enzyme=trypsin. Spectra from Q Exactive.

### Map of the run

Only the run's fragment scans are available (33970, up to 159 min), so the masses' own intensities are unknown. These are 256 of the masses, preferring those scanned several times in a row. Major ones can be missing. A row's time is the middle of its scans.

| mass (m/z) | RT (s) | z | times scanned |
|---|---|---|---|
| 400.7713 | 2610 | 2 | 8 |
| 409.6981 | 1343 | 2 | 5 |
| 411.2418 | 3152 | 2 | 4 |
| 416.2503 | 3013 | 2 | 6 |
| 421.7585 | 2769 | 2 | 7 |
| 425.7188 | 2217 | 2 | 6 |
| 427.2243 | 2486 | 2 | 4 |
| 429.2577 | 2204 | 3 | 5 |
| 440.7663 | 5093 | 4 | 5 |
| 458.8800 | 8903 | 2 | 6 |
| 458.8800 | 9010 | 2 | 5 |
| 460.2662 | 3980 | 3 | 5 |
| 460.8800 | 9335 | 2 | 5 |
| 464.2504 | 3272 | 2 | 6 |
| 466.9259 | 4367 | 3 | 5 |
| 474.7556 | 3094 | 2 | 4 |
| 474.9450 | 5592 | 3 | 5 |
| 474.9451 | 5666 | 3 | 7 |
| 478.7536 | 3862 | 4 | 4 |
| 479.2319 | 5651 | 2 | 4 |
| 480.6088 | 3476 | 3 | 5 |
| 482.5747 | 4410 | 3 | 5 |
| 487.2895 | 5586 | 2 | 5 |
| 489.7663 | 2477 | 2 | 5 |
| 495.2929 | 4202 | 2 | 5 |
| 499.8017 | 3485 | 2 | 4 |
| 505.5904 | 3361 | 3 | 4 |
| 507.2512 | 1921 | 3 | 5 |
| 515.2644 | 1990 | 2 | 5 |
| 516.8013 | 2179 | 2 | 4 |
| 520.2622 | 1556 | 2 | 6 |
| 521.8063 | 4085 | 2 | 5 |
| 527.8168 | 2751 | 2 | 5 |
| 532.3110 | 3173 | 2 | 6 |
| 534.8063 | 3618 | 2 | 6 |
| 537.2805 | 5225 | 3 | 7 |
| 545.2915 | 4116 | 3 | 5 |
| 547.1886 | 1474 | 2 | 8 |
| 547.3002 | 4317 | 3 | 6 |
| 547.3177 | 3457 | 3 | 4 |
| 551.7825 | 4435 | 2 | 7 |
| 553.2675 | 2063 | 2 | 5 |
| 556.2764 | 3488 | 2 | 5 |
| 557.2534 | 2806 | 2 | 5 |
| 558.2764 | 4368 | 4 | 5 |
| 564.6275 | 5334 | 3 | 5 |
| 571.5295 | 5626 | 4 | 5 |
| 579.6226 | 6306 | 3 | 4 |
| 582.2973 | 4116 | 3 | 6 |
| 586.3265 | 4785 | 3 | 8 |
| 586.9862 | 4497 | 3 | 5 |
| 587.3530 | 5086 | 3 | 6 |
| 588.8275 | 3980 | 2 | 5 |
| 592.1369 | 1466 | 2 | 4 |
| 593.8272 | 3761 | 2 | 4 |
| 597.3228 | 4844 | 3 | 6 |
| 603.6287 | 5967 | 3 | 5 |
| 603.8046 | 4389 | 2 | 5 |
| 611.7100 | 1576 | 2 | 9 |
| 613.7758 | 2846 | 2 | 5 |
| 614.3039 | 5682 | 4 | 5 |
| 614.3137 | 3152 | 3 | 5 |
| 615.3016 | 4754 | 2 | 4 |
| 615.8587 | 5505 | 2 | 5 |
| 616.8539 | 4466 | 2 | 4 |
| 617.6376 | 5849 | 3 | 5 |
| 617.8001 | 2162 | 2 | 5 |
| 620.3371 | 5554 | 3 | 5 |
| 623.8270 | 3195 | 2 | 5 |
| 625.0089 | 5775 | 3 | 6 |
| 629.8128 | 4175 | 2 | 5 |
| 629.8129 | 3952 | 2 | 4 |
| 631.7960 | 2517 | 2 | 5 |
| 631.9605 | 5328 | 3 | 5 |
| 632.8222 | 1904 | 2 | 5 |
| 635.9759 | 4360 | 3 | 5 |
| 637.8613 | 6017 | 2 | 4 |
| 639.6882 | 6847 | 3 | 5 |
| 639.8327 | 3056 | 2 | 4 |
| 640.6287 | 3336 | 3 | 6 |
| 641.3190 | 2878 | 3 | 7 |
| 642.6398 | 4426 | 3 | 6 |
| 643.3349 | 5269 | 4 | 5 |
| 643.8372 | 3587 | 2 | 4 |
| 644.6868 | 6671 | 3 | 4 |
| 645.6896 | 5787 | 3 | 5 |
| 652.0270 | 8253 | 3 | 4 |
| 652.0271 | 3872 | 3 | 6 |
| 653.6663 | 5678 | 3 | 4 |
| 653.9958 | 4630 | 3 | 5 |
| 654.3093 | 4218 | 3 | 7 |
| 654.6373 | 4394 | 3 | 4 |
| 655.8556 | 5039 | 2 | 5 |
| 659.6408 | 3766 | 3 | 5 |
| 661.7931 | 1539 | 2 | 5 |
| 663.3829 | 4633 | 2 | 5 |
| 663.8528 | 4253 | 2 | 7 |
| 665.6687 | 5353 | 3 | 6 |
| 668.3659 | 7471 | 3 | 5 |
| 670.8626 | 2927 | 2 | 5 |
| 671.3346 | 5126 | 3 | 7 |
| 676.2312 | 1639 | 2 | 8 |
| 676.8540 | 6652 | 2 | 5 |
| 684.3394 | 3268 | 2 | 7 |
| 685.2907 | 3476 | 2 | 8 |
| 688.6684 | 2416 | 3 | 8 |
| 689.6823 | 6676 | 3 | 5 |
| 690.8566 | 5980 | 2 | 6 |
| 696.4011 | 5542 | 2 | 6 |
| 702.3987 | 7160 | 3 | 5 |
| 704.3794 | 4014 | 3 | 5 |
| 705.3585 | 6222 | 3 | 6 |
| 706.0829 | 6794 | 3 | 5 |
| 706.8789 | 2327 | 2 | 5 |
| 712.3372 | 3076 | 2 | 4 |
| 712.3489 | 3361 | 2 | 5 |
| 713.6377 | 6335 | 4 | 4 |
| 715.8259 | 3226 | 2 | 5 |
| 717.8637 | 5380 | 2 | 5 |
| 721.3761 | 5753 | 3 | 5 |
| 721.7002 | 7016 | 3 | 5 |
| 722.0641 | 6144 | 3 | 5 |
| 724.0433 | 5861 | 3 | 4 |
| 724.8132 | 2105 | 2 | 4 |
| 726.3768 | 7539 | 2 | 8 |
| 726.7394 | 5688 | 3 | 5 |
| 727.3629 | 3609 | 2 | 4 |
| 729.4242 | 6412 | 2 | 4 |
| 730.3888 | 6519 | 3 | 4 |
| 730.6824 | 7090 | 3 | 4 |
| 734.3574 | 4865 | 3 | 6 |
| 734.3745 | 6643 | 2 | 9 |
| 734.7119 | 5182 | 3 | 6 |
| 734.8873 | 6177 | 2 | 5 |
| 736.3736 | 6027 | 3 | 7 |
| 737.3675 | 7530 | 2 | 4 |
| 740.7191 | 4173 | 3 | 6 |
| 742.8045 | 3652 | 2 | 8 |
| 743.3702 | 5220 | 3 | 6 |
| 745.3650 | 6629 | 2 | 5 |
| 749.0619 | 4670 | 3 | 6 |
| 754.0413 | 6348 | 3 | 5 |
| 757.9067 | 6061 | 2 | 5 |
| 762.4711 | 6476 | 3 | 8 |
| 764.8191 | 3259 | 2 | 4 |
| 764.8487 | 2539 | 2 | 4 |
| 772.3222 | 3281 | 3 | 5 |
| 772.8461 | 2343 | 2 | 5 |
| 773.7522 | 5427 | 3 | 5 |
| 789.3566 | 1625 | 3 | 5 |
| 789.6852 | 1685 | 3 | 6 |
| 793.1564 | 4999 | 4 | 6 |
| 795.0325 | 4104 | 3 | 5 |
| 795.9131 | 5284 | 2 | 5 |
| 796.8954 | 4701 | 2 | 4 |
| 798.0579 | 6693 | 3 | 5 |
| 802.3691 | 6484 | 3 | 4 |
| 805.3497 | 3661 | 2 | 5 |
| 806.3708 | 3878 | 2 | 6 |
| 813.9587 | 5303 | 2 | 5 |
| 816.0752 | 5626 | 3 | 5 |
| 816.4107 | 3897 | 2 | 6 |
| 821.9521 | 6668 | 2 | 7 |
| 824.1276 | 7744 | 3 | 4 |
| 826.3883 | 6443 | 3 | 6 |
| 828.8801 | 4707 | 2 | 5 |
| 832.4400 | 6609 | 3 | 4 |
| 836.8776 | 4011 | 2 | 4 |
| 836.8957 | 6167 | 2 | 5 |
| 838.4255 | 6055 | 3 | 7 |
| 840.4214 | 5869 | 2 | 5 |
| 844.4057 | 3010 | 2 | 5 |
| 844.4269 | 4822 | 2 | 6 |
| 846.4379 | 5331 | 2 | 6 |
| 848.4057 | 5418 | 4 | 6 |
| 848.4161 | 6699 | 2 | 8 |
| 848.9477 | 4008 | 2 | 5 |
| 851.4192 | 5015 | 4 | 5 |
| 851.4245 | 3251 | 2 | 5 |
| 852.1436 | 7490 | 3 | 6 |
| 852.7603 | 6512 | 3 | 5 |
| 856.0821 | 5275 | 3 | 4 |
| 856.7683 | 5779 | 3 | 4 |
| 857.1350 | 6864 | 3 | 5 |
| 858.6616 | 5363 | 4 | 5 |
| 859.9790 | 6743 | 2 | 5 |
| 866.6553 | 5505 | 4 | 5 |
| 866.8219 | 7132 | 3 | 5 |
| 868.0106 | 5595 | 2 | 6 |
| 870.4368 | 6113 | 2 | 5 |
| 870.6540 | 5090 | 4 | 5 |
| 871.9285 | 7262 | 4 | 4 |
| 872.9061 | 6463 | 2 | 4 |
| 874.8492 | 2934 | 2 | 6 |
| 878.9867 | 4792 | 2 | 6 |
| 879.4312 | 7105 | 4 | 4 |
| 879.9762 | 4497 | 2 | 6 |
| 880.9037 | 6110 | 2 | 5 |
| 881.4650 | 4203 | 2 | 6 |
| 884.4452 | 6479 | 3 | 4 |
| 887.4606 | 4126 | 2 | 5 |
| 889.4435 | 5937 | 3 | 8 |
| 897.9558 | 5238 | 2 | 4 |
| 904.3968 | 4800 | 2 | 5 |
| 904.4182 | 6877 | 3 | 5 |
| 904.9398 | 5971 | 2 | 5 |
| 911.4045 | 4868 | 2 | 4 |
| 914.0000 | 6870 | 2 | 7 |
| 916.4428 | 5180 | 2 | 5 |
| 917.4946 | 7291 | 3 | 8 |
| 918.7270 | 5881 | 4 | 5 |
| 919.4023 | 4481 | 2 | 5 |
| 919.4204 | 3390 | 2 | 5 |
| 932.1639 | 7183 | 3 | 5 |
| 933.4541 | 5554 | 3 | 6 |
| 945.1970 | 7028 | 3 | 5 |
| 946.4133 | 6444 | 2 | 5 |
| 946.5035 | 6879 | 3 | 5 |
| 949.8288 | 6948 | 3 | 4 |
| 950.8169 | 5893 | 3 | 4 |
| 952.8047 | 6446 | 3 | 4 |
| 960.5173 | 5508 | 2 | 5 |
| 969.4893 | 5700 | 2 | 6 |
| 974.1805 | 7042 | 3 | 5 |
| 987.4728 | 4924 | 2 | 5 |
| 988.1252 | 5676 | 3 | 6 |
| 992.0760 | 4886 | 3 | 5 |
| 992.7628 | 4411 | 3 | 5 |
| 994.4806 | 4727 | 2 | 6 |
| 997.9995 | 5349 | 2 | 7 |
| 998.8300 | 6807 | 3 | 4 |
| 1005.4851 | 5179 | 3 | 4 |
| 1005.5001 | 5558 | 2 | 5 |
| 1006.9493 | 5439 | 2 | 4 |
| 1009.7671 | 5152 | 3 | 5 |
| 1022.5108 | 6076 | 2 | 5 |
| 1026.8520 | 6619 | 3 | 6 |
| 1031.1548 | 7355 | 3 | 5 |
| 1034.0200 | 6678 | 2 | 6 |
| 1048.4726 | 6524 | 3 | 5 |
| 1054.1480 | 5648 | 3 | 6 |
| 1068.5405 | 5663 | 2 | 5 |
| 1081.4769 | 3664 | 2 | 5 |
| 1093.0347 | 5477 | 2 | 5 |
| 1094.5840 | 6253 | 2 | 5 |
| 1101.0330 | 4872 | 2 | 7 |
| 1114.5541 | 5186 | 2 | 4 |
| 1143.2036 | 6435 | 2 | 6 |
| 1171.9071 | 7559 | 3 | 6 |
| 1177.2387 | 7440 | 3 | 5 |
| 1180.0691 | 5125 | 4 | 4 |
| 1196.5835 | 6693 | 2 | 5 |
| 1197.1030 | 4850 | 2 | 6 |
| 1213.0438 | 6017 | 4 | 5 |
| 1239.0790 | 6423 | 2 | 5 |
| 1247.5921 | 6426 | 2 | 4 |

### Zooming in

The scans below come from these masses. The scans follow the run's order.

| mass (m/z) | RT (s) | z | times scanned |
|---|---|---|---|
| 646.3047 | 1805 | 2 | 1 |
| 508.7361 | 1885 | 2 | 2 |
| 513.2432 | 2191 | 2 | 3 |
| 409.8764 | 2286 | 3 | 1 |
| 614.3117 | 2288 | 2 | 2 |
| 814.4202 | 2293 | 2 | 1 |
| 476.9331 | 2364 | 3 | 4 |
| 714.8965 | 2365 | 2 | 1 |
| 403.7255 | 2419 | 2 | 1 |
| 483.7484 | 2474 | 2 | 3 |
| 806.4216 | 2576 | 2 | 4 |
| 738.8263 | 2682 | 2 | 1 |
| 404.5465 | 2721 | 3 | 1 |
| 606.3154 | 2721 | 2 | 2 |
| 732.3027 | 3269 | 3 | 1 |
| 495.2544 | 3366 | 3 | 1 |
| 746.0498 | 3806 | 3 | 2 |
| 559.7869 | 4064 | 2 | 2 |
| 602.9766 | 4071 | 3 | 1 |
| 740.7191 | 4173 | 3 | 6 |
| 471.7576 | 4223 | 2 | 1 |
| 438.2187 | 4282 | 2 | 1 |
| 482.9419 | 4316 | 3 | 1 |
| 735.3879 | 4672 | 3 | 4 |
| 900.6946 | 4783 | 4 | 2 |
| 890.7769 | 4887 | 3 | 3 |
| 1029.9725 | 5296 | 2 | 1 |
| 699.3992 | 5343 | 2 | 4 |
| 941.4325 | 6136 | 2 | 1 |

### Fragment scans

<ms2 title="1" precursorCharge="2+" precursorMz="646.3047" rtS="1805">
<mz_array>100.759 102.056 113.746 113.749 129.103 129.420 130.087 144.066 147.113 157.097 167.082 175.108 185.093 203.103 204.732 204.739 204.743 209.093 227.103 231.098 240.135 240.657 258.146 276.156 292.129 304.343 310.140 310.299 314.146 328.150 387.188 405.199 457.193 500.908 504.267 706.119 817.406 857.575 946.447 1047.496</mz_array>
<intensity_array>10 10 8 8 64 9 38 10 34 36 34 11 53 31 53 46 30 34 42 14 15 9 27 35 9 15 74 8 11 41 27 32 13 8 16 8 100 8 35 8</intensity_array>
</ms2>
Ranked matches: {"[Acetyl]-TTTEGQQVEEK": "99%"}
Peaks accounted for:
* 817.406 = y7
* 129.103 = y1-H2O
* 185.093 = int TT-H2O
* 227.103 = b2-H2O
* 328.150 = b3-H2O
* 130.087 = y1-NH3
* 276.156 = y2
* 946.447 = y8
* 147.113 = y1
* 405.199 = y3
* 203.103 = int TT
* 258.146 = y2-H2O
* 387.188 = y3-H2O
* 504.267 = y4
* 231.098 = int TE
* 457.193 = b4-H2O
* 314.146 = int GQQ
* 175.108 = int TT-CO
* 144.066 = b1
* 102.056 = immonium E
* 1047.496 = y9

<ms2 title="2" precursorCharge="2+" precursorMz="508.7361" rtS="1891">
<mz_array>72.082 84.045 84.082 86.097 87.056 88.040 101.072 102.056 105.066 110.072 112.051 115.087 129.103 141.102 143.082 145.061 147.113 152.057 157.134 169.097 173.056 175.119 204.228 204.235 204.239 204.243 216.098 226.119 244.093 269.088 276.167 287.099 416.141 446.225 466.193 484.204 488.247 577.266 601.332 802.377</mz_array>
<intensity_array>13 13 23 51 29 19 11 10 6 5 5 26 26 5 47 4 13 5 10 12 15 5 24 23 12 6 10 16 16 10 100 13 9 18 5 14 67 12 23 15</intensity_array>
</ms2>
Ranked matches: {"DGNELPDTR": "99%"}
Peaks accounted for:
* 276.167 = y2
* 488.247 = y4
* 86.097 = immonium L/I
* 87.056 = immonium N
* 601.332 = y5
* 88.040 = a1
* 244.093 = int NE
* 173.056 = b2
* 287.099 = b3
* 84.045 = immonium E-H2O
* 269.088 = b3-H2O
* 102.056 = immonium E
* 216.098 = int NE-CO
* 416.141 = b4
* 175.119 = y1
* 145.061 = a2

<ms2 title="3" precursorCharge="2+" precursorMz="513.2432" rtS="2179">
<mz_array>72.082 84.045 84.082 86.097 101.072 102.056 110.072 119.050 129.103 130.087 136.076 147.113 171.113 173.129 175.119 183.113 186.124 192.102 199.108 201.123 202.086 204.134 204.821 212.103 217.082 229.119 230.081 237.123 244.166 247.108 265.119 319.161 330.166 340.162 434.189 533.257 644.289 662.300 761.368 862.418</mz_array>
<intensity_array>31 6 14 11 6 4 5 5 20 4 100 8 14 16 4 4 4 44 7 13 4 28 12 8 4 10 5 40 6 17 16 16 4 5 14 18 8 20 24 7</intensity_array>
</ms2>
Ranked matches: {"YTVEVDDGK": "99%"}
Peaks accounted for:
* 136.076 = immonium Y
* 237.123 = a2
* 72.082 = immonium V
* 204.134 = y2
* 761.368 = y7
* 129.103 = y1-H2O
* 662.300 = y6
* 533.257 = y5
* 247.108 = b2-H2O
* 265.119 = b2
* 173.129 = int TV-CO
* 319.161 = y3
* 434.189 = y4
* 84.082 = immonium K-NH3
* 201.123 = int TV
* 229.119 = int VE
* 147.113 = y1
* 644.289 = y6-H2O
* 862.418 = y8
* 84.045 = immonium E-H2O
* 102.056 = immonium E
* 130.087 = y1-NH3
* 183.113 = int TV-H2O
* 330.166 = int TVE
* 186.124 = y2-H2O

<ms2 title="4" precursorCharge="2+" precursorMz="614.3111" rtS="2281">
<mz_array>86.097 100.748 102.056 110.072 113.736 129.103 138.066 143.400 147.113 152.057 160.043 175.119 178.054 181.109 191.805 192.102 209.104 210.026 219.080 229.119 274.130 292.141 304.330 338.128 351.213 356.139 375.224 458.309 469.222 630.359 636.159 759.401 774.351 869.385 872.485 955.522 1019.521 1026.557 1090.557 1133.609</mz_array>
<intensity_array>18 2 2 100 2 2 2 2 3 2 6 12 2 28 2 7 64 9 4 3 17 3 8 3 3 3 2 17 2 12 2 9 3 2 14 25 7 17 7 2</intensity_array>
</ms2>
Ranked matches: {"HAM[Oxidation]IEGDVIAR": "99%"}
Peaks accounted for:
* 110.072 = immonium H
* 209.104 = b2
* 181.109 = a2
* 955.522 = y9-CH4SO
* 86.097 = immonium L/I
* 1026.557 = y10-CH4SO
* 458.309 = y4
* 872.485 = y8
* 175.119 = y1
* 630.359 = y6
* 759.401 = y7
* 1019.521 = y9
* 1090.557 = y10
* 219.080 = int AM[Oxidation]
* 292.141 = b3-CH4SO
* 338.128 = b3-H2O
* 356.139 = b3
* 102.056 = immonium E
* 469.222 = b4
* 869.385 = b8

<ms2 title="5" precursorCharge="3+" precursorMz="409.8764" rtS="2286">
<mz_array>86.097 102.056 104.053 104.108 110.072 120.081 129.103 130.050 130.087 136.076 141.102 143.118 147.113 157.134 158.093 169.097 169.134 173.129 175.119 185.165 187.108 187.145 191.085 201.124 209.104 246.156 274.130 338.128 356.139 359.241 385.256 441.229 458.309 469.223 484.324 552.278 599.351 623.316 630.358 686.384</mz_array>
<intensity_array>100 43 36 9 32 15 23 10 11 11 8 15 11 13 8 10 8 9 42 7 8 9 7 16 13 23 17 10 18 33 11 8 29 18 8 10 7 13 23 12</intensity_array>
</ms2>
Same neutral mass as scan 4, in a different charge state and at about the same time. Recurring here: that scan's b2, b3, b4, y1, y4 and y6.
Ranked matches: {"HAM[Oxidation]IEGDVIAR": "99%"}
Peaks accounted for:
* 86.097 = immonium L/I
* 102.056 = immonium E
* 175.119 = y1
* 104.053 = immonium M
* 359.241 = y3
* 110.072 = immonium H
* 458.309 = y4
* 246.156 = y2
* 630.358 = y6
* 356.139 = b3
* 469.223 = b4
* 209.104 = b2
* 338.128 = b3-H2O
* 441.229 = a4
* 158.093 = y1-NH3

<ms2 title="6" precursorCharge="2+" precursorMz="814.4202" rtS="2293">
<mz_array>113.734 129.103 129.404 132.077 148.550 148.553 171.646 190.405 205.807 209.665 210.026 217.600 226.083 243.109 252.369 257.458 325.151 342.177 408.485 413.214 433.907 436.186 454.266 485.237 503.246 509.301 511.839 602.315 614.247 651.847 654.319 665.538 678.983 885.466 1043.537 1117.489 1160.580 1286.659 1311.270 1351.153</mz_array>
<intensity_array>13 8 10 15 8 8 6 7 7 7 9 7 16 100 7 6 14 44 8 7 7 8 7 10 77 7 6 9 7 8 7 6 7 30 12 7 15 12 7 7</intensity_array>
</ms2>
Ranked matches: {"NQVTAASAP[Oxidation]AVVPSGDK": "35%"}
Peaks accounted for:
* 243.109 = b2
* 503.246 = y5
* 342.177 = b3
* 885.466 = y9
* 226.083 = b2-NH3
* 325.151 = b3-NH3
* 1043.537 = y11
* 1286.659 = y14
* 485.237 = y5-H2O
* 602.315 = y6
* 129.103 = y1-H2O
* 654.319 = b7-H2O

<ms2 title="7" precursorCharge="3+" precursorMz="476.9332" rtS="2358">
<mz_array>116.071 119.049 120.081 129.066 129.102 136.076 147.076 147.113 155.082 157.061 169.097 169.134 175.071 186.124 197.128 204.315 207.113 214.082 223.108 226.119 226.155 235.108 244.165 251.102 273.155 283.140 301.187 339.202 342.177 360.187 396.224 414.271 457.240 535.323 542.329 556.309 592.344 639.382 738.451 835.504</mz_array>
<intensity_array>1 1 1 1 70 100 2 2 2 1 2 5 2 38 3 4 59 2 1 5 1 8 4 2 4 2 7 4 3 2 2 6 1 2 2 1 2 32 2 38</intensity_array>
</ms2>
Ranked matches: {"AYSSGKPVPQLGPK": "99%"}
Peaks accounted for:
* 136.076 = immonium Y
* 129.102 = y1-H2O
* 207.113 = a2
* 186.124 = int GK
* 835.504 = y8
* 639.382 = y6
* 235.108 = b2
* 301.187 = y3
* 414.271 = y4
* 226.119 = int PQ
* 169.134 = int PV-CO
* 244.165 = y2
* 339.202 = int PQL
* 273.155 = int SGK
* 197.128 = int PV
* 147.076 = int SS-CO
* 738.451 = y7
* 396.224 = int PQLG
* 175.071 = int SS
* 147.113 = y1
* 535.323 = int PVPQL
* 592.344 = int PVPQLG
* 360.187 = int SSGK
* 542.329 = y5
* 155.082 = int GP
* 251.102 = int YS
* 157.061 = int SS-H2O
* 226.155 = y2-H2O
* 223.108 = int YS-CO

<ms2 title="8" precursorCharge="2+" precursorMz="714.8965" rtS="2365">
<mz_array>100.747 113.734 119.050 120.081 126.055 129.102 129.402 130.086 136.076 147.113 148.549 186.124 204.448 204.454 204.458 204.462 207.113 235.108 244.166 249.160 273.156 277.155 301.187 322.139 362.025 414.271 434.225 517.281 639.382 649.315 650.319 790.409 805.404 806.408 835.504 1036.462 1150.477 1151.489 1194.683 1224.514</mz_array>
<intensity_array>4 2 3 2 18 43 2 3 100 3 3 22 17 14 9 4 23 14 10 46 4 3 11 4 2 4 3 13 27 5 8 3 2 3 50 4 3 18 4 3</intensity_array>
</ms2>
The same neutral mass as scan 7, at another charge and at about the same time. The peaks in common include that scan's b2, y1, y2, y3, y4, y6 and y8.
Ranked matches: {"AYSSGKPVPQLGPK": "99%"}
Peaks accounted for:
* 136.076 = immonium Y
* 835.504 = y8
* 129.102 = y1-H2O
* 639.382 = y6
* 207.113 = a2
* 186.124 = int GK
* 235.108 = b2
* 301.187 = y3
* 244.166 = y2
* 322.139 = b3
* 1194.683 = y12
* 273.156 = int SGK
* 414.271 = y4
* 147.113 = y1
* 130.086 = y1-NH3
* 790.409 = b8

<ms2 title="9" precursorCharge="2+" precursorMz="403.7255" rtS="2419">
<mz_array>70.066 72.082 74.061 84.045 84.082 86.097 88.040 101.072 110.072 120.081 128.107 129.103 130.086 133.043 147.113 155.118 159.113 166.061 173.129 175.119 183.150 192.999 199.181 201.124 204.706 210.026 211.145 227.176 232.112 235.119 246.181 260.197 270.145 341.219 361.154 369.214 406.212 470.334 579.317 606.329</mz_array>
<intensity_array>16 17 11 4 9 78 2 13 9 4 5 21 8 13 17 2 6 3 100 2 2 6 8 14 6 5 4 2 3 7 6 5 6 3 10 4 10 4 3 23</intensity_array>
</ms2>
Ranked matches: {"TVSLC[Carbamidomethyl]VK": "65%"}
Peaks accounted for:
* 173.129 = a2
* 86.097 = immonium L/I
* 606.329 = y5
* 129.103 = y1-H2O
* 147.113 = y1
* 72.082 = immonium V
* 201.124 = b2
* 133.043 = immonium C(cam)
* 74.061 = a1
* 361.154 = int SLC[Carbamidomethyl]
* 406.212 = y3
* 84.082 = immonium K-NH3
* 130.086 = y1-NH3
* 246.181 = y2
* 270.145 = b3-H2O

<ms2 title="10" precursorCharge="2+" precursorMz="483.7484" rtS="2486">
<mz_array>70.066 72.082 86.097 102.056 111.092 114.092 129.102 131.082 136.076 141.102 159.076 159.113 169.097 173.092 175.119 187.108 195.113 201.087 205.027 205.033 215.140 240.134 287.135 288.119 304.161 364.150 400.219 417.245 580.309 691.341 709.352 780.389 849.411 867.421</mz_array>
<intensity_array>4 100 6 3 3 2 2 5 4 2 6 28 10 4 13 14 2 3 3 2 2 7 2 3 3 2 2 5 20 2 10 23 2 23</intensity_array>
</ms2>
Ranked matches: {"VSAEYLER": "99%"}
Peaks accounted for:
* 72.082 = immonium V
* 159.113 = a2
* 867.421 = y7
* 780.389 = y6
* 580.309 = y4
* 187.108 = b2
* 175.119 = y1
* 169.097 = b2-H2O
* 709.352 = y5
* 240.134 = b3-H2O
* 86.097 = immonium L/I
* 159.076 = int SA
* 131.082 = int SA-CO
* 417.245 = y3
* 136.076 = immonium Y
* 173.092 = int AE-CO
* 201.087 = int AE
* 304.161 = y2
* 102.056 = immonium E
* 288.119 = int SAE
* 691.341 = y5-H2O
* 849.411 = y7-H2O
* 287.135 = y2-NH3
* 400.219 = y3-NH3
* 364.150 = int AEY

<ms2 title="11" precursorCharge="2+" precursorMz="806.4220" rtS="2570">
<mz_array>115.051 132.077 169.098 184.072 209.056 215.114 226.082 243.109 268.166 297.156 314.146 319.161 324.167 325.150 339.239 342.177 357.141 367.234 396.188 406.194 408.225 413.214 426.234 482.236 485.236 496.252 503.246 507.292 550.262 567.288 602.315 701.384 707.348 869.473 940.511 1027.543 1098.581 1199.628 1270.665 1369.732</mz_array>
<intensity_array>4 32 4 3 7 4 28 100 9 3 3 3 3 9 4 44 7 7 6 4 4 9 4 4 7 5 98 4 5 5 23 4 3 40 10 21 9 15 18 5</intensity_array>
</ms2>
Ranked matches: {"NQVATASAPAVVPSGDK": "75%"}
Peaks accounted for:
* 243.109 = b2
* 503.246 = y5
* 342.177 = b3
* 869.473 = y9
* 226.082 = b2-NH3
* 602.315 = y6
* 1027.543 = y11
* 1270.665 = y14
* 1199.628 = y13
* 940.511 = y10
* 413.214 = b4
* 1098.581 = y12
* 325.150 = b3-NH3
* 268.166 = int PAV
* 357.141 = int PSGD
* 367.234 = int PAVV
* 485.236 = y5-H2O
* 396.188 = b4-NH3
* 496.252 = b5-H2O
* 1369.732 = y15
* 567.288 = b6-H2O
* 406.194 = y4
* 701.384 = y7
* 169.098 = int AP
* 215.114 = a2
* 426.234 = y9-H2O++
* 324.167 = b3-H2O
* 319.161 = y3

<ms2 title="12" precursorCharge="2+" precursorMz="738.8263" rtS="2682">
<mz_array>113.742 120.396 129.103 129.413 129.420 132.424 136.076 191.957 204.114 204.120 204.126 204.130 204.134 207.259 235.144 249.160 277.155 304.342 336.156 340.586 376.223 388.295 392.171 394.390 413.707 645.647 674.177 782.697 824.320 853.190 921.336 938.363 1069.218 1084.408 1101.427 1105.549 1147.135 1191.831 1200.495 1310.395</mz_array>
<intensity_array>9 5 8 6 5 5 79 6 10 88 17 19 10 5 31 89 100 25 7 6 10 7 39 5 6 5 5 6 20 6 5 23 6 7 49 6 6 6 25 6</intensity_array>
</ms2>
Ranked matches: {"LYVYNSETDGC[Carbamidomethyl]R": "90%"}
Peaks accounted for:
* 277.155 = b2
* 249.160 = a2
* 136.076 = immonium Y
* 1101.427 = y9
* 392.171 = y3
* 1200.495 = y10
* 938.363 = y8
* 824.320 = y7
* 376.223 = b3
* 1084.408 = y9-NH3
* 921.336 = y8-NH3

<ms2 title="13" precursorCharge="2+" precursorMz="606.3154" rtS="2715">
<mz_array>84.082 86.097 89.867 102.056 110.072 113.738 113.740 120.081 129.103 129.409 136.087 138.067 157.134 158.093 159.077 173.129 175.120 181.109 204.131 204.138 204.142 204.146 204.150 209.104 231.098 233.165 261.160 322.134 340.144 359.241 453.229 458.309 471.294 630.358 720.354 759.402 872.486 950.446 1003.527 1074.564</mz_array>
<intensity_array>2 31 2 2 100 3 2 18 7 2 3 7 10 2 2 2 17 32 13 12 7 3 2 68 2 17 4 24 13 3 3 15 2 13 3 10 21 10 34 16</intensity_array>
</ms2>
Against scan 5, this peptide measures about 15.99 Da lighter. The peaks in common include scan 5's b2, y1, y3, y4 and y6. Shifted by that mass: that scan's b3 to 340.144, b4 to 453.229.
Ranked matches: {"HAMIEGDVIAR": "99%"}
Peaks accounted for:
* 110.072 = immonium H
* 209.104 = b2
* 1003.527 = y9
* 181.109 = a2
* 86.097 = immonium L/I
* 322.134 = b3-H2O
* 872.486 = y8
* 175.120 = y1
* 1074.564 = y10
* 458.309 = y4
* 630.358 = y6
* 340.144 = b3
* 759.402 = y7
* 453.229 = b4
* 359.241 = y3
* 102.056 = immonium E
* 158.093 = y1-NH3

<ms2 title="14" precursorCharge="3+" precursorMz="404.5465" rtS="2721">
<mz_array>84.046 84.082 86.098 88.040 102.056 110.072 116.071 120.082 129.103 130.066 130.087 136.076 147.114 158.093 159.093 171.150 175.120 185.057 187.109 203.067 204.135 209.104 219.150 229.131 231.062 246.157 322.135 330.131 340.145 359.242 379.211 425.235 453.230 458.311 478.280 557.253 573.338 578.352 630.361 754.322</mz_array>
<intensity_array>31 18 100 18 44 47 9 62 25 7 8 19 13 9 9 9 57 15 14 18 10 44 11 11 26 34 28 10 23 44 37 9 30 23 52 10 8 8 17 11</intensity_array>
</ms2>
The same neutral mass as scan 13, in a different charge state and at about the same time. The peaks in common include scan 13's b2, b3, b4, y1, y3, y4 and y6.
Ranked matches: {"HAMIEGDVIAR": "99%"}
Peaks accounted for:
* 86.098 = immonium L/I
* 175.120 = y1
* 110.072 = immonium H
* 359.242 = y3
* 209.104 = b2
* 102.056 = immonium E
* 246.157 = y2
* 84.046 = immonium E-H2O
* 453.230 = b4
* 322.135 = b3-H2O
* 458.311 = y4
* 340.145 = b3
* 88.040 = immonium D
* 630.361 = y6
* 229.131 = y2-NH3
* 754.322 = b7
* 425.235 = a4
* 158.093 = y1-NH3
* 573.338 = y5

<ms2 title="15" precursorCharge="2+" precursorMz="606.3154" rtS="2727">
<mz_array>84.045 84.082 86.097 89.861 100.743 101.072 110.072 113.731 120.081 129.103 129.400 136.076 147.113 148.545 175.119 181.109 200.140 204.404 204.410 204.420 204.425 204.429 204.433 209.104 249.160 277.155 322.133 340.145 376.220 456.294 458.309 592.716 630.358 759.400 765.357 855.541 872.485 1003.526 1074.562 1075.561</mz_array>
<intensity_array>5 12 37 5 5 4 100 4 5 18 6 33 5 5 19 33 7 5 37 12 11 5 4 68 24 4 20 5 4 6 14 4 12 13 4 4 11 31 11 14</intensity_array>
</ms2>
The same precursor as scan 13 and at about the same time. Shared peaks include scan 13's b3, y1, y4, y6, y7, y8, y9 and y10.
Ranked matches: {"HAMIEGDVIAR": "99%"}
Peaks accounted for:
* 110.072 = immonium H
* 209.104 = b2
* 86.097 = immonium L/I
* 181.109 = a2
* 1003.526 = y9
* 322.133 = b3-H2O
* 175.119 = y1
* 458.309 = y4
* 1075.561 = y10 13C
* 759.400 = y7
* 630.358 = y6
* 1074.562 = y10
* 872.485 = y8
* 340.145 = b3
* 84.045 = immonium E-H2O

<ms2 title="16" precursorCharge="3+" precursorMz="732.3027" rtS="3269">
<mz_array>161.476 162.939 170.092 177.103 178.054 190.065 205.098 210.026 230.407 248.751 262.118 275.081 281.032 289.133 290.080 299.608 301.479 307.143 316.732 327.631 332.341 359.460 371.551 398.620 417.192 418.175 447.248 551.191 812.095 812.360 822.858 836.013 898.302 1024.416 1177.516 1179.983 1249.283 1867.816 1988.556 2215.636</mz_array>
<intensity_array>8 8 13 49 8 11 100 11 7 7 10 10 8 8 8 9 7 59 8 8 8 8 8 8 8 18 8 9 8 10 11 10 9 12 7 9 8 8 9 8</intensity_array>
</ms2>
Ranked matches: {"FGGC[Carbamidomethyl]EGNENRFDTFEQC[Carbamidomethyl]K": "90%"}
Peaks accounted for:
* 205.098 = b2
* 307.143 = y2
* 177.103 = a2
* 418.175 = y3-NH3
* 1024.416 = y17++
* 822.858 = y13++
* 262.118 = b3
* 275.081 = int GGC[Carbamidomethyl]
* 812.360 = y6
* 551.191 = b5
* 289.133 = y2-H2O
* 290.080 = int C[Carbamidomethyl]E
* 417.192 = y3-H2O

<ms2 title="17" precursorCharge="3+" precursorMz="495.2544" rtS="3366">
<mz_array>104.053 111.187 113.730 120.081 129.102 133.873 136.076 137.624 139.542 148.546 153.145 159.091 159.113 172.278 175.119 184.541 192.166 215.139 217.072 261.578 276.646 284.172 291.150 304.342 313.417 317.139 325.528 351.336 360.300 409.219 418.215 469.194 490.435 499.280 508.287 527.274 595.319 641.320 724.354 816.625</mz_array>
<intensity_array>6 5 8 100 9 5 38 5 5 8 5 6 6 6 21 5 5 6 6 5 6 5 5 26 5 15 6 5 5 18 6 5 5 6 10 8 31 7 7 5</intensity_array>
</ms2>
Ranked matches: {"RC[Carbamidomethyl]PINTFSVYAR": "99%"}
Peaks accounted for:
* 120.081 = immonium F
* 136.076 = immonium Y
* 595.319 = y5
* 175.119 = y1
* 409.219 = y3
* 317.139 = b2
* 508.287 = y4
* 527.274 = b4
* 724.354 = b6-H2O
* 641.320 = b5
* 499.280 = a4

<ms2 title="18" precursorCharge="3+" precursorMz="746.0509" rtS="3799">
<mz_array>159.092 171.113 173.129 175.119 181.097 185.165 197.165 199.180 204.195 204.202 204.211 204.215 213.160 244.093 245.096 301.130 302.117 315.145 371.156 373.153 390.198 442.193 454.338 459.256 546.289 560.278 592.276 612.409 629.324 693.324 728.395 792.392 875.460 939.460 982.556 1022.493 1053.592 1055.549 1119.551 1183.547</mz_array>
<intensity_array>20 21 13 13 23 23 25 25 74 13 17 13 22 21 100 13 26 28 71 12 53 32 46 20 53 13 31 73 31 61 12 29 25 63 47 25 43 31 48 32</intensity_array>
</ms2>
Ranked matches: {"KVIISAPSADAPM[Oxidation]FVM[Oxidation]GVNEK": "90%"}
Peaks accounted for:
* 612.409 = b6
* 371.156 = int PSAD
* 939.460 = y8
* 693.324 = y6
* 390.198 = y3
* 546.289 = y5
* 1119.551 = y10-CH4SO
* 982.556 = b10
* 454.338 = b4
* 1053.592 = b11
* 442.193 = int PSADA
* 1183.547 = y10
* 592.276 = y10++
* 629.324 = y6-CH4SO
* 792.392 = y7
* 875.460 = y8-CH4SO
* 1022.493 = y9-CH4SO
* 560.278 = y10-CH4SO++
* 728.395 = y7-CH4SO

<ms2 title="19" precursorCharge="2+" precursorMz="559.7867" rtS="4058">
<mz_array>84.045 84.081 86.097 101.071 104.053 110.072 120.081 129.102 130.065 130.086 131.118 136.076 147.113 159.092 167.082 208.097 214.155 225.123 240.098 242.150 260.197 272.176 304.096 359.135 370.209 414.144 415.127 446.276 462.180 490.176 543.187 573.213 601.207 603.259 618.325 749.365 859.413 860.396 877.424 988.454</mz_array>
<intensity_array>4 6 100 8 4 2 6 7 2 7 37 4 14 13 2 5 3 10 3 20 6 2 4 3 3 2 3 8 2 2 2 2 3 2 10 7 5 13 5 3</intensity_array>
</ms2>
Ranked matches: {"LQQMGDWLK": "99%"}
Peaks accounted for:
* 86.097 = immonium L/I
* 242.150 = b2
* 147.113 = y1
* 860.396 = y7-NH3
* 159.092 = immonium W
* 618.325 = y5
* 225.123 = b2-NH3
* 446.276 = y3
* 101.071 = immonium Q
* 749.365 = y6
* 130.086 = y1-NH3
* 129.102 = y1-H2O
* 260.197 = y2
* 84.081 = immonium K-NH3
* 877.424 = y7
* 859.413 = y7-H2O
* 104.053 = immonium M
* 84.045 = immonium Q-NH3
* 304.096 = int MGD
* 988.454 = y8-NH3
* 370.209 = b3
* 214.155 = a2
* 359.135 = int GDW
* 490.176 = int MGDW

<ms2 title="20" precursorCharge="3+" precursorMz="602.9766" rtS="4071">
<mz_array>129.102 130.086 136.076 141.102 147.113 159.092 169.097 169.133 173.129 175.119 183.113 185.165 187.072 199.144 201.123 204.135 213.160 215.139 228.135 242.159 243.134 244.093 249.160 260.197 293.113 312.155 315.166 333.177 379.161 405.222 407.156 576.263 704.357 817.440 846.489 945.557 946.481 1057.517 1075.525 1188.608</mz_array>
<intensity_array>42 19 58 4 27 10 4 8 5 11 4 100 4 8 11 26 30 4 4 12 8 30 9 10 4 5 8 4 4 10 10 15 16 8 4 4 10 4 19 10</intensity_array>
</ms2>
Ranked matches: {"IVGGEYLEEIKNEEGK": "99%"}
Peaks accounted for:
* 185.165 = a2
* 136.076 = immonium Y
* 129.102 = y1-H2O
* 213.160 = b2
* 244.093 = int NE
* 147.113 = y1
* 204.135 = y2
* 1075.525 = y9
* 130.086 = y1-NH3
* 704.357 = y6
* 576.263 = y5
* 407.156 = int GGEY
* 946.481 = y8
* 1188.608 = y10
* 315.166 = y3-H2O
* 817.440 = y7
* 243.134 = int LE
* 333.177 = y3
* 1057.517 = y9-H2O
* 187.072 = int GE
* 293.113 = int EY
* 215.139 = int LE-CO

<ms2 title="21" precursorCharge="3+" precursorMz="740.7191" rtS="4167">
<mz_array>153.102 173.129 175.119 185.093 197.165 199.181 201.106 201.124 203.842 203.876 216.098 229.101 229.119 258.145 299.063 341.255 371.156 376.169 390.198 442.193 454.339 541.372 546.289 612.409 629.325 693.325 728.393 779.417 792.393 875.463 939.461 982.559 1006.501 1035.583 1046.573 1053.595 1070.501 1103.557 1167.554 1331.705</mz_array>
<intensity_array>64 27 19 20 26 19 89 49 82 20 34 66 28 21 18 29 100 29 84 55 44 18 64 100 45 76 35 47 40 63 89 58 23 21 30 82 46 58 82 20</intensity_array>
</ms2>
Relative to scan 18, this peptide measures about 16.00 Da lighter. The peaks in common include that scan's b6, b10, b11, y3, y5, y6, y7 and y8. Moved by the same mass: scan 18's y10 to 1167.554.
Ranked matches: {"KVIISAPSADAPMFVM[Oxidation]GVNEK": "99%"}
Peaks accounted for:
* 371.156 = int PSAD
* 612.409 = b6
* 201.106 = int PM-CO
* 939.461 = y8
* 390.198 = y3
* 1167.554 = y10
* 1053.595 = b11
* 693.325 = y6
* 229.101 = int PM
* 546.289 = y5
* 875.463 = y8-CH4SO
* 1103.557 = y10-CH4SO
* 982.559 = b10
* 442.193 = int PSADA
* 201.124 = int IS
* 1070.501 = y9
* 629.325 = y6-CH4SO
* 454.339 = b4
* 792.393 = y7
* 728.393 = y7-CH4SO
* 376.169 = int PMF
* 341.255 = b3
* 173.129 = int IS-CO
* 1006.501 = y9-CH4SO
* 1035.583 = b11-H2O
* 258.145 = y2-H2O
* 185.093 = int PS
* 541.372 = b5

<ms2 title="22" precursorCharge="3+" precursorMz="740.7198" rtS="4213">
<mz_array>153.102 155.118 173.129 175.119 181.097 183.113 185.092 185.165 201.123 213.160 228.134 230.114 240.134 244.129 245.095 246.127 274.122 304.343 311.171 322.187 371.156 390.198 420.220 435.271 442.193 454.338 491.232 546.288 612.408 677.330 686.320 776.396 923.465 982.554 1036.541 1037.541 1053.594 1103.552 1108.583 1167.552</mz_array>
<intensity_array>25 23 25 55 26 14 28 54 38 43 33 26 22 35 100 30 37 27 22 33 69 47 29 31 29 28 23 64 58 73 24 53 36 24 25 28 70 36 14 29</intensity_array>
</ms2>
The same precursor as scan 21. A modification may sit on another residue here, which would move the fragments between the two sites. The peaks in common include scan 21's b4, b6, b10, b11, y3, y5 and y10.
Ranked matches: {"KVIISAPSADAPM[Oxidation]FVMGVNEK": "99%"}
Peaks accounted for:
* 677.330 = y6
* 1053.594 = b11
* 371.156 = int PSAD
* 546.288 = y5
* 612.408 = b6
* 776.396 = y7
* 390.198 = y3
* 923.465 = y8
* 1103.552 = y10-CH4SO
* 442.193 = int PSADA
* 1167.552 = y10
* 454.338 = b4
* 982.554 = b10
* 491.232 = int PM[Oxidation]FV

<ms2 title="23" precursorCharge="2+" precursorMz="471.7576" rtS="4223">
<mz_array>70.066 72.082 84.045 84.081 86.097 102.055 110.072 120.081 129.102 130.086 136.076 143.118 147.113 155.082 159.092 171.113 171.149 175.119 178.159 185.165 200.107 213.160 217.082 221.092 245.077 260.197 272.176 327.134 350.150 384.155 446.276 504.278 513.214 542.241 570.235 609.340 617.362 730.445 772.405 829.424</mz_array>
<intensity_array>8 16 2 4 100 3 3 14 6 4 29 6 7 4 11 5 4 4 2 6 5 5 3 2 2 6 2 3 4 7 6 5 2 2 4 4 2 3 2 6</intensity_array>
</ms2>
Ranked matches: {"LGYYWIK": "99%"}
Peaks accounted for:
* 86.097 = immonium L/I
* 136.076 = immonium Y
* 159.092 = immonium W
* 147.113 = y1
* 384.155 = int GYY
* 829.424 = y6
* 129.102 = y1-H2O
* 446.276 = y3
* 143.118 = a2
* 260.197 = y2
* 171.113 = b2
* 84.081 = immonium K-NH3
* 609.340 = y4
* 350.150 = int YW
* 130.086 = y1-NH3
* 570.235 = int GYYW
* 327.134 = int YY
* 221.092 = int GY
* 772.405 = y5
* 513.214 = int YYW

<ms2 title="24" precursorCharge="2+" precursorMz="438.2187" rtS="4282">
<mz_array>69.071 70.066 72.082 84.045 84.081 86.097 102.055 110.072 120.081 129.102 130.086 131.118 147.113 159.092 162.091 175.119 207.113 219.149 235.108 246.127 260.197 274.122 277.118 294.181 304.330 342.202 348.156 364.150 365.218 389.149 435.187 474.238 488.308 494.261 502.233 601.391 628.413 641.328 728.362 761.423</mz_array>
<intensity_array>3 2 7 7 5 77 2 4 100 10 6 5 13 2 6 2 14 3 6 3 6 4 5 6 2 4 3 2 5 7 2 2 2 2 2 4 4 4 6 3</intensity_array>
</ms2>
Ranked matches: {"FSFEAFK": "99%"}
Peaks accounted for:
* 120.081 = immonium F
* 207.113 = a2
* 147.113 = y1
* 129.102 = y1-H2O
* 84.045 = immonium E-H2O
* 130.086 = y1-NH3
* 728.362 = y6
* 294.181 = y2
* 235.108 = b2
* 365.218 = y3
* 84.081 = immonium K-NH3
* 277.118 = int FE
* 641.328 = y5
* 348.156 = int FEA
* 494.261 = y4
* 102.055 = immonium E
* 364.150 = int SFE
* 435.187 = int SFEA

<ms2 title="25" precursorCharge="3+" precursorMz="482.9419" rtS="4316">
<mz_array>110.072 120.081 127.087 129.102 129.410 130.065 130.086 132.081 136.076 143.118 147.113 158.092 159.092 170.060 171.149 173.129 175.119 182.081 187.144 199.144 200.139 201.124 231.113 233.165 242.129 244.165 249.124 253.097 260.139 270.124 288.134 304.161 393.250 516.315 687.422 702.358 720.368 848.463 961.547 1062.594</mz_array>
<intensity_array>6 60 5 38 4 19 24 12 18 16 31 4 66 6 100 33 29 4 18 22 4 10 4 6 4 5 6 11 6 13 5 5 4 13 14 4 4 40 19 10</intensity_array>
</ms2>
Ranked matches: {"VVWTLPSRDFVK": "95%"}
Peaks accounted for:
* 171.149 = a2
* 159.092 = immonium W
* 120.081 = immonium F
* 848.463 = y7
* 129.102 = y1-H2O
* 147.113 = y1
* 130.086 = y1-NH3
* 199.144 = b2
* 961.547 = y8
* 270.124 = int WT-H2O
* 1062.594 = y9
* 260.139 = int WT-CO
* 288.134 = int WT
* 702.358 = int PSRDFV
* 393.250 = y3

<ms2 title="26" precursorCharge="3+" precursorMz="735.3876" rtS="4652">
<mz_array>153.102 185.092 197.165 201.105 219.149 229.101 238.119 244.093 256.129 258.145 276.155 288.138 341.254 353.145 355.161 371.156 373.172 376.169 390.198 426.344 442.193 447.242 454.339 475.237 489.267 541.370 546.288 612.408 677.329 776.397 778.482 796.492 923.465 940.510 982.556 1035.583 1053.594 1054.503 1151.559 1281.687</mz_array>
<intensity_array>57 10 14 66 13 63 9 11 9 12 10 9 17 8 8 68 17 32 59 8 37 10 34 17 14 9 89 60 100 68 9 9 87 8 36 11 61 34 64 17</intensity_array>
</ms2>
Relative to scan 21, the neutral mass is about 15.99 Da lighter. Recurring here: that scan's b3, b4, b5, b6, b10, b11, y3 and y5. Shifted by that mass: that scan's y6 to 677.329, y7 to 776.397, y8 to 923.465, y9 to 1054.503, y10 to 1151.559.
Ranked matches: {"KVIISAPSADAPMFVMGVNEK": "99%"}
Peaks accounted for:
* 677.329 = y6
* 546.288 = y5
* 923.465 = y8
* 776.397 = y7
* 371.156 = int PSAD
* 201.105 = int PM-CO
* 1151.559 = y10
* 229.101 = int PM
* 1053.594 = b11
* 612.408 = b6
* 390.198 = y3
* 442.193 = int PSADA
* 982.556 = b10
* 454.339 = b4
* 1054.503 = y9
* 376.169 = int PMF
* 341.254 = b3
* 475.237 = int PMFV
* 1281.687 = b13
* 373.172 = y3-NH3
* 489.267 = y4
* 258.145 = y2-H2O
* 244.093 = int NE
* 1035.583 = b11-H2O
* 185.092 = int PS
* 276.155 = y2
* 778.482 = b8-H2O
* 796.492 = b8
* 541.370 = b5
* 238.119 = int SAP-H2O
* 288.138 = int VMG
* 256.129 = int SAP
* 426.344 = a4
* 355.161 = int ADAP

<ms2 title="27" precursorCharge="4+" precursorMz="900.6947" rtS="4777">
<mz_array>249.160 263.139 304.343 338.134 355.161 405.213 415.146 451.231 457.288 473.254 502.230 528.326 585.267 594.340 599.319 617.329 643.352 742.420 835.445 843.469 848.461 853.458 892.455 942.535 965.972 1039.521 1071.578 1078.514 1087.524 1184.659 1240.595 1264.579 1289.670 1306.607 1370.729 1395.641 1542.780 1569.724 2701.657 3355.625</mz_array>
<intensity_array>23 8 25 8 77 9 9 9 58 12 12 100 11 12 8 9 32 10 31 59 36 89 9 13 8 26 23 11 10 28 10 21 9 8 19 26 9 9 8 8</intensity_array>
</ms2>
Ranked matches: {"VHPLFSTAPQEFTVDTSEAGDADLEVTVDAPGRK": "90%"}
Peaks accounted for:
* 528.326 = y5
* 853.458 = b8
* 355.161 = int PQE
* 843.469 = y8
* 457.288 = y4
* 643.352 = y6
* 835.445 = b8-H2O
* 1184.659 = y11
* 1071.578 = y10
* 1370.729 = y13
* 942.535 = y9
* 594.340 = b5
* 502.230 = int PQEF
* 742.420 = y7
* 1542.780 = y15
* 617.329 = int PLFSTA
* 965.972 = y19++

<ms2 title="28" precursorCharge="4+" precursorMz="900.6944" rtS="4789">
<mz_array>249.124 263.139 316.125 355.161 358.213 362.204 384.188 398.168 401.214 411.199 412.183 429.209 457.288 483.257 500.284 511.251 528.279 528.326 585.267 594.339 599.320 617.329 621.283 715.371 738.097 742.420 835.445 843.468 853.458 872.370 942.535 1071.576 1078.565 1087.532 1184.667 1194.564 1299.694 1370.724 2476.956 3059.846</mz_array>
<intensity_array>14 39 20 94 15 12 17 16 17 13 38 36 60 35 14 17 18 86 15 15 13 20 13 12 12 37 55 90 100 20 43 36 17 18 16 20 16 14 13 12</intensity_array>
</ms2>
Same precursor as scan 27 and at about the same time. The peaks in common include scan 27's y4, y5, y7, y8, y9, y10, y11 and y13.
Ranked matches: {"VHPLFSTAPQEFTVDTSEAGDADLEVTVDAPGRK": "90%"}
Peaks accounted for:
* 853.458 = b8
* 355.161 = int PQE
* 843.468 = y8
* 528.326 = y5
* 457.288 = y4
* 835.445 = b8-H2O
* 942.535 = y9
* 742.420 = y7
* 1071.576 = y10
* 617.329 = int PLFSTA
* 1078.565 = b10
* 1184.667 = y11
* 1299.694 = y12
* 358.213 = int PLF
* 594.339 = b5
* 1370.724 = y13
* 249.124 = int FT

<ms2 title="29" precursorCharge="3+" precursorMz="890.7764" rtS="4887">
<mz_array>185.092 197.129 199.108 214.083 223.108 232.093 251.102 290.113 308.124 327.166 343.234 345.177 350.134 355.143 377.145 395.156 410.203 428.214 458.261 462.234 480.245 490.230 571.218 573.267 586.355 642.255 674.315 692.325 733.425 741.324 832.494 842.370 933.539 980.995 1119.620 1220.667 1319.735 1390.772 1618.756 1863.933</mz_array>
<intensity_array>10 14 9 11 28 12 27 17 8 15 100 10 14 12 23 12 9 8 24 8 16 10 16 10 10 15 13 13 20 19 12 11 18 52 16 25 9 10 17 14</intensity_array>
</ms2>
Ranked matches: {"YSGSLTTPPC[Carbamidomethyl]SEAVTWTVFKDPVK": "99%"}
Peaks accounted for:
* 343.234 = y3
* 980.995 = y17++
* 223.108 = a2
* 251.102 = b2
* 1220.667 = y10
* 458.261 = y4
* 377.145 = b4-H2O
* 733.425 = y6
* 933.539 = y8
* 290.113 = b3-H2O
* 1119.620 = y9
* 571.218 = int PPC[Carbamidomethyl]SE
* 642.255 = int PPC[Carbamidomethyl]SEA
* 197.129 = int PV
* 1863.933 = y16
* 692.325 = b7-H2O
* 395.156 = b4
* 355.143 = int PPC[Carbamidomethyl]
* 232.093 = int SGS
* 832.494 = y7
* 214.083 = int SGS-H2O
* 345.177 = int SGSL
* 490.230 = b5-H2O
* 1390.772 = y12
* 586.355 = y5
* 199.108 = int TP
* 1319.735 = y11
* 308.124 = b3

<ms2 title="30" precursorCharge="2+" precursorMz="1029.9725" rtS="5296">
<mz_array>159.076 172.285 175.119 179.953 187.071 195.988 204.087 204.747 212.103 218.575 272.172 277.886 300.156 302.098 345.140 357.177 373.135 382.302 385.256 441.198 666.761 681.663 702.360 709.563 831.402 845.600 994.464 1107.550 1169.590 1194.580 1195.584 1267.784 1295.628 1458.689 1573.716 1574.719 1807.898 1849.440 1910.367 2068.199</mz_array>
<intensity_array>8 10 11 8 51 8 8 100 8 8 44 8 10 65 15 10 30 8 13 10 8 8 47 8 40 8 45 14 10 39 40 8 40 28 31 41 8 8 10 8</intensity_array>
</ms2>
Ranked matches: {"GEDALDYTSLYEGMELPR": "99%"}
Peaks accounted for:
* 302.098 = b3
* 187.071 = b2
* 702.360 = y6
* 994.464 = y8
* 272.172 = y2
* 1574.719 = y13 13C
* 1295.628 = y11
* 831.402 = y7
* 1195.584 = y10 13C
* 1194.580 = y10
* 1573.716 = y13
* 373.135 = b4
* 1458.689 = y12
* 345.140 = a4
* 1107.550 = y9
* 385.256 = y3
* 175.119 = y1
* 300.156 = int DAL
* 159.076 = a2

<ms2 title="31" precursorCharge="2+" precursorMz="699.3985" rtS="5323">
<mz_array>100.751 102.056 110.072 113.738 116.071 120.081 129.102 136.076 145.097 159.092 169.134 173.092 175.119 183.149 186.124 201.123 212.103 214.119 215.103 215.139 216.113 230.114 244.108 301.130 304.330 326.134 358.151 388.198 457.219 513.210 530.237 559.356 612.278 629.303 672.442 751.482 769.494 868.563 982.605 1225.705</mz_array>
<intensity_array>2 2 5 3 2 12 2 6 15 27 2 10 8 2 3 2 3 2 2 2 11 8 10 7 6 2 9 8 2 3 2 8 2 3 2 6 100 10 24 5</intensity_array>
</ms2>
Ranked matches: {"TAGWNVPIGTLLR": "99%"}
Peaks accounted for:
* 769.494 = y7
* 159.092 = immonium W
* 982.605 = y9
* 145.097 = a2
* 216.113 = int GW-CO
* 868.563 = y8
* 173.092 = b2
* 244.108 = int GW
* 358.151 = int GWN
* 230.114 = b3
* 175.119 = y1
* 559.356 = y5
* 301.130 = int WN
* 751.482 = y7-H2O
* 1225.705 = y11
* 212.103 = b3-H2O
* 513.210 = b5-NH3
* 629.303 = b6
* 186.124 = int NV-CO
* 612.278 = b6-NH3
* 672.442 = y6
* 214.119 = int NV
* 457.219 = int GWNV
* 530.237 = b5
* 215.139 = int TL

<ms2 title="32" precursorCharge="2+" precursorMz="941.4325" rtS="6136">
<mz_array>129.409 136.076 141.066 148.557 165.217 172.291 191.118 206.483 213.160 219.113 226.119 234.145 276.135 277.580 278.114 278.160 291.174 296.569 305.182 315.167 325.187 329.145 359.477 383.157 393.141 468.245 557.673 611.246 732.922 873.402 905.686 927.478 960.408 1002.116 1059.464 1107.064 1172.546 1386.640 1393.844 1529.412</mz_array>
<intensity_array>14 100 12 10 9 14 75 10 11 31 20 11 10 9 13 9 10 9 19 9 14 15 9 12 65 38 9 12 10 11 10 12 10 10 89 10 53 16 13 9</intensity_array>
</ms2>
Ranked matches: {"AFYNDVLGEFEEYASK": "99%"}
Peaks accounted for:
* 136.076 = immonium Y
* 1059.464 = y9
* 191.118 = a2
* 393.141 = int YND
* 1172.546 = y10
* 468.245 = y4
* 219.113 = b2
* 305.182 = y3
* 1386.640 = y12
* 329.145 = int NDV
* 278.114 = int YN
* 611.246 = b5
* 213.160 = int VL
* 234.145 = y2
* 873.402 = y7

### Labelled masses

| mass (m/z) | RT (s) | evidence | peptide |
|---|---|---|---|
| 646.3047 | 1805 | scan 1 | [Acetyl]-TTTEGQQVEEK |
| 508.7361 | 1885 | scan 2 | DGNELPDTR |
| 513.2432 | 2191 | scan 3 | YTVEVDDGK |
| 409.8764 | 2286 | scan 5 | HAM[Oxidation]IEGDVIAR |
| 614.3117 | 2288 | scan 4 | HAM[Oxidation]IEGDVIAR |
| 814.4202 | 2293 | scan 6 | NQVTAASAP[Oxidation]AVVPSGDK (only a guess) |
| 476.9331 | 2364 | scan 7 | AYSSGKPVPQLGPK |
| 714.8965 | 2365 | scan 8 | AYSSGKPVPQLGPK |
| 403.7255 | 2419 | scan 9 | TVSLC[Carbamidomethyl]VK (uncertain) |
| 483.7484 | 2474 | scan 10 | VSAEYLER |
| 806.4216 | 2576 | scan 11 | NQVATASAPAVVPSGDK (uncertain) |
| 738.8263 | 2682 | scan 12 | LYVYNSETDGC[Carbamidomethyl]R |
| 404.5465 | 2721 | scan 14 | HAMIEGDVIAR |
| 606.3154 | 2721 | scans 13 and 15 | HAMIEGDVIAR |
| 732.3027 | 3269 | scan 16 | FGGC[Carbamidomethyl]EGNENRFDTFEQC[Carbamidomethyl]K |
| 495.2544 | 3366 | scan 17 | RC[Carbamidomethyl]PINTFSVYAR |
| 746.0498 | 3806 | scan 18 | KVIISAPSADAPM[Oxidation]FVM[Oxidation]GVNEK |
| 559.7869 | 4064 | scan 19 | LQQMGDWLK |
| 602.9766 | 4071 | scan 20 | IVGGEYLEEIKNEEGK |
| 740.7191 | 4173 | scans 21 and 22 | KVIISAPSADAPMFVM[Oxidation]GVNEK |
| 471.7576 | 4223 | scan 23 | LGYYWIK |
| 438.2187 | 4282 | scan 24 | FSFEAFK |
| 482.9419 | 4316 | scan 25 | VVWTLPSRDFVK |
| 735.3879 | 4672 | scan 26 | KVIISAPSADAPMFVMGVNEK |
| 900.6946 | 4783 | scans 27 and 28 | VHPLFSTAPQEFTVDTSEAGDADLEVTVDAPGRK |
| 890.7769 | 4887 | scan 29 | YSGSLTTPPC[Carbamidomethyl]SEAVTWTVFKDPVK |
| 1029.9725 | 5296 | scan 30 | GEDALDYTSLYEGMELPR |
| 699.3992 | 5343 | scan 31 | TAGWNVPIGTLLR |
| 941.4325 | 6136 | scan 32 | AFYNDVLGEFEEYASK |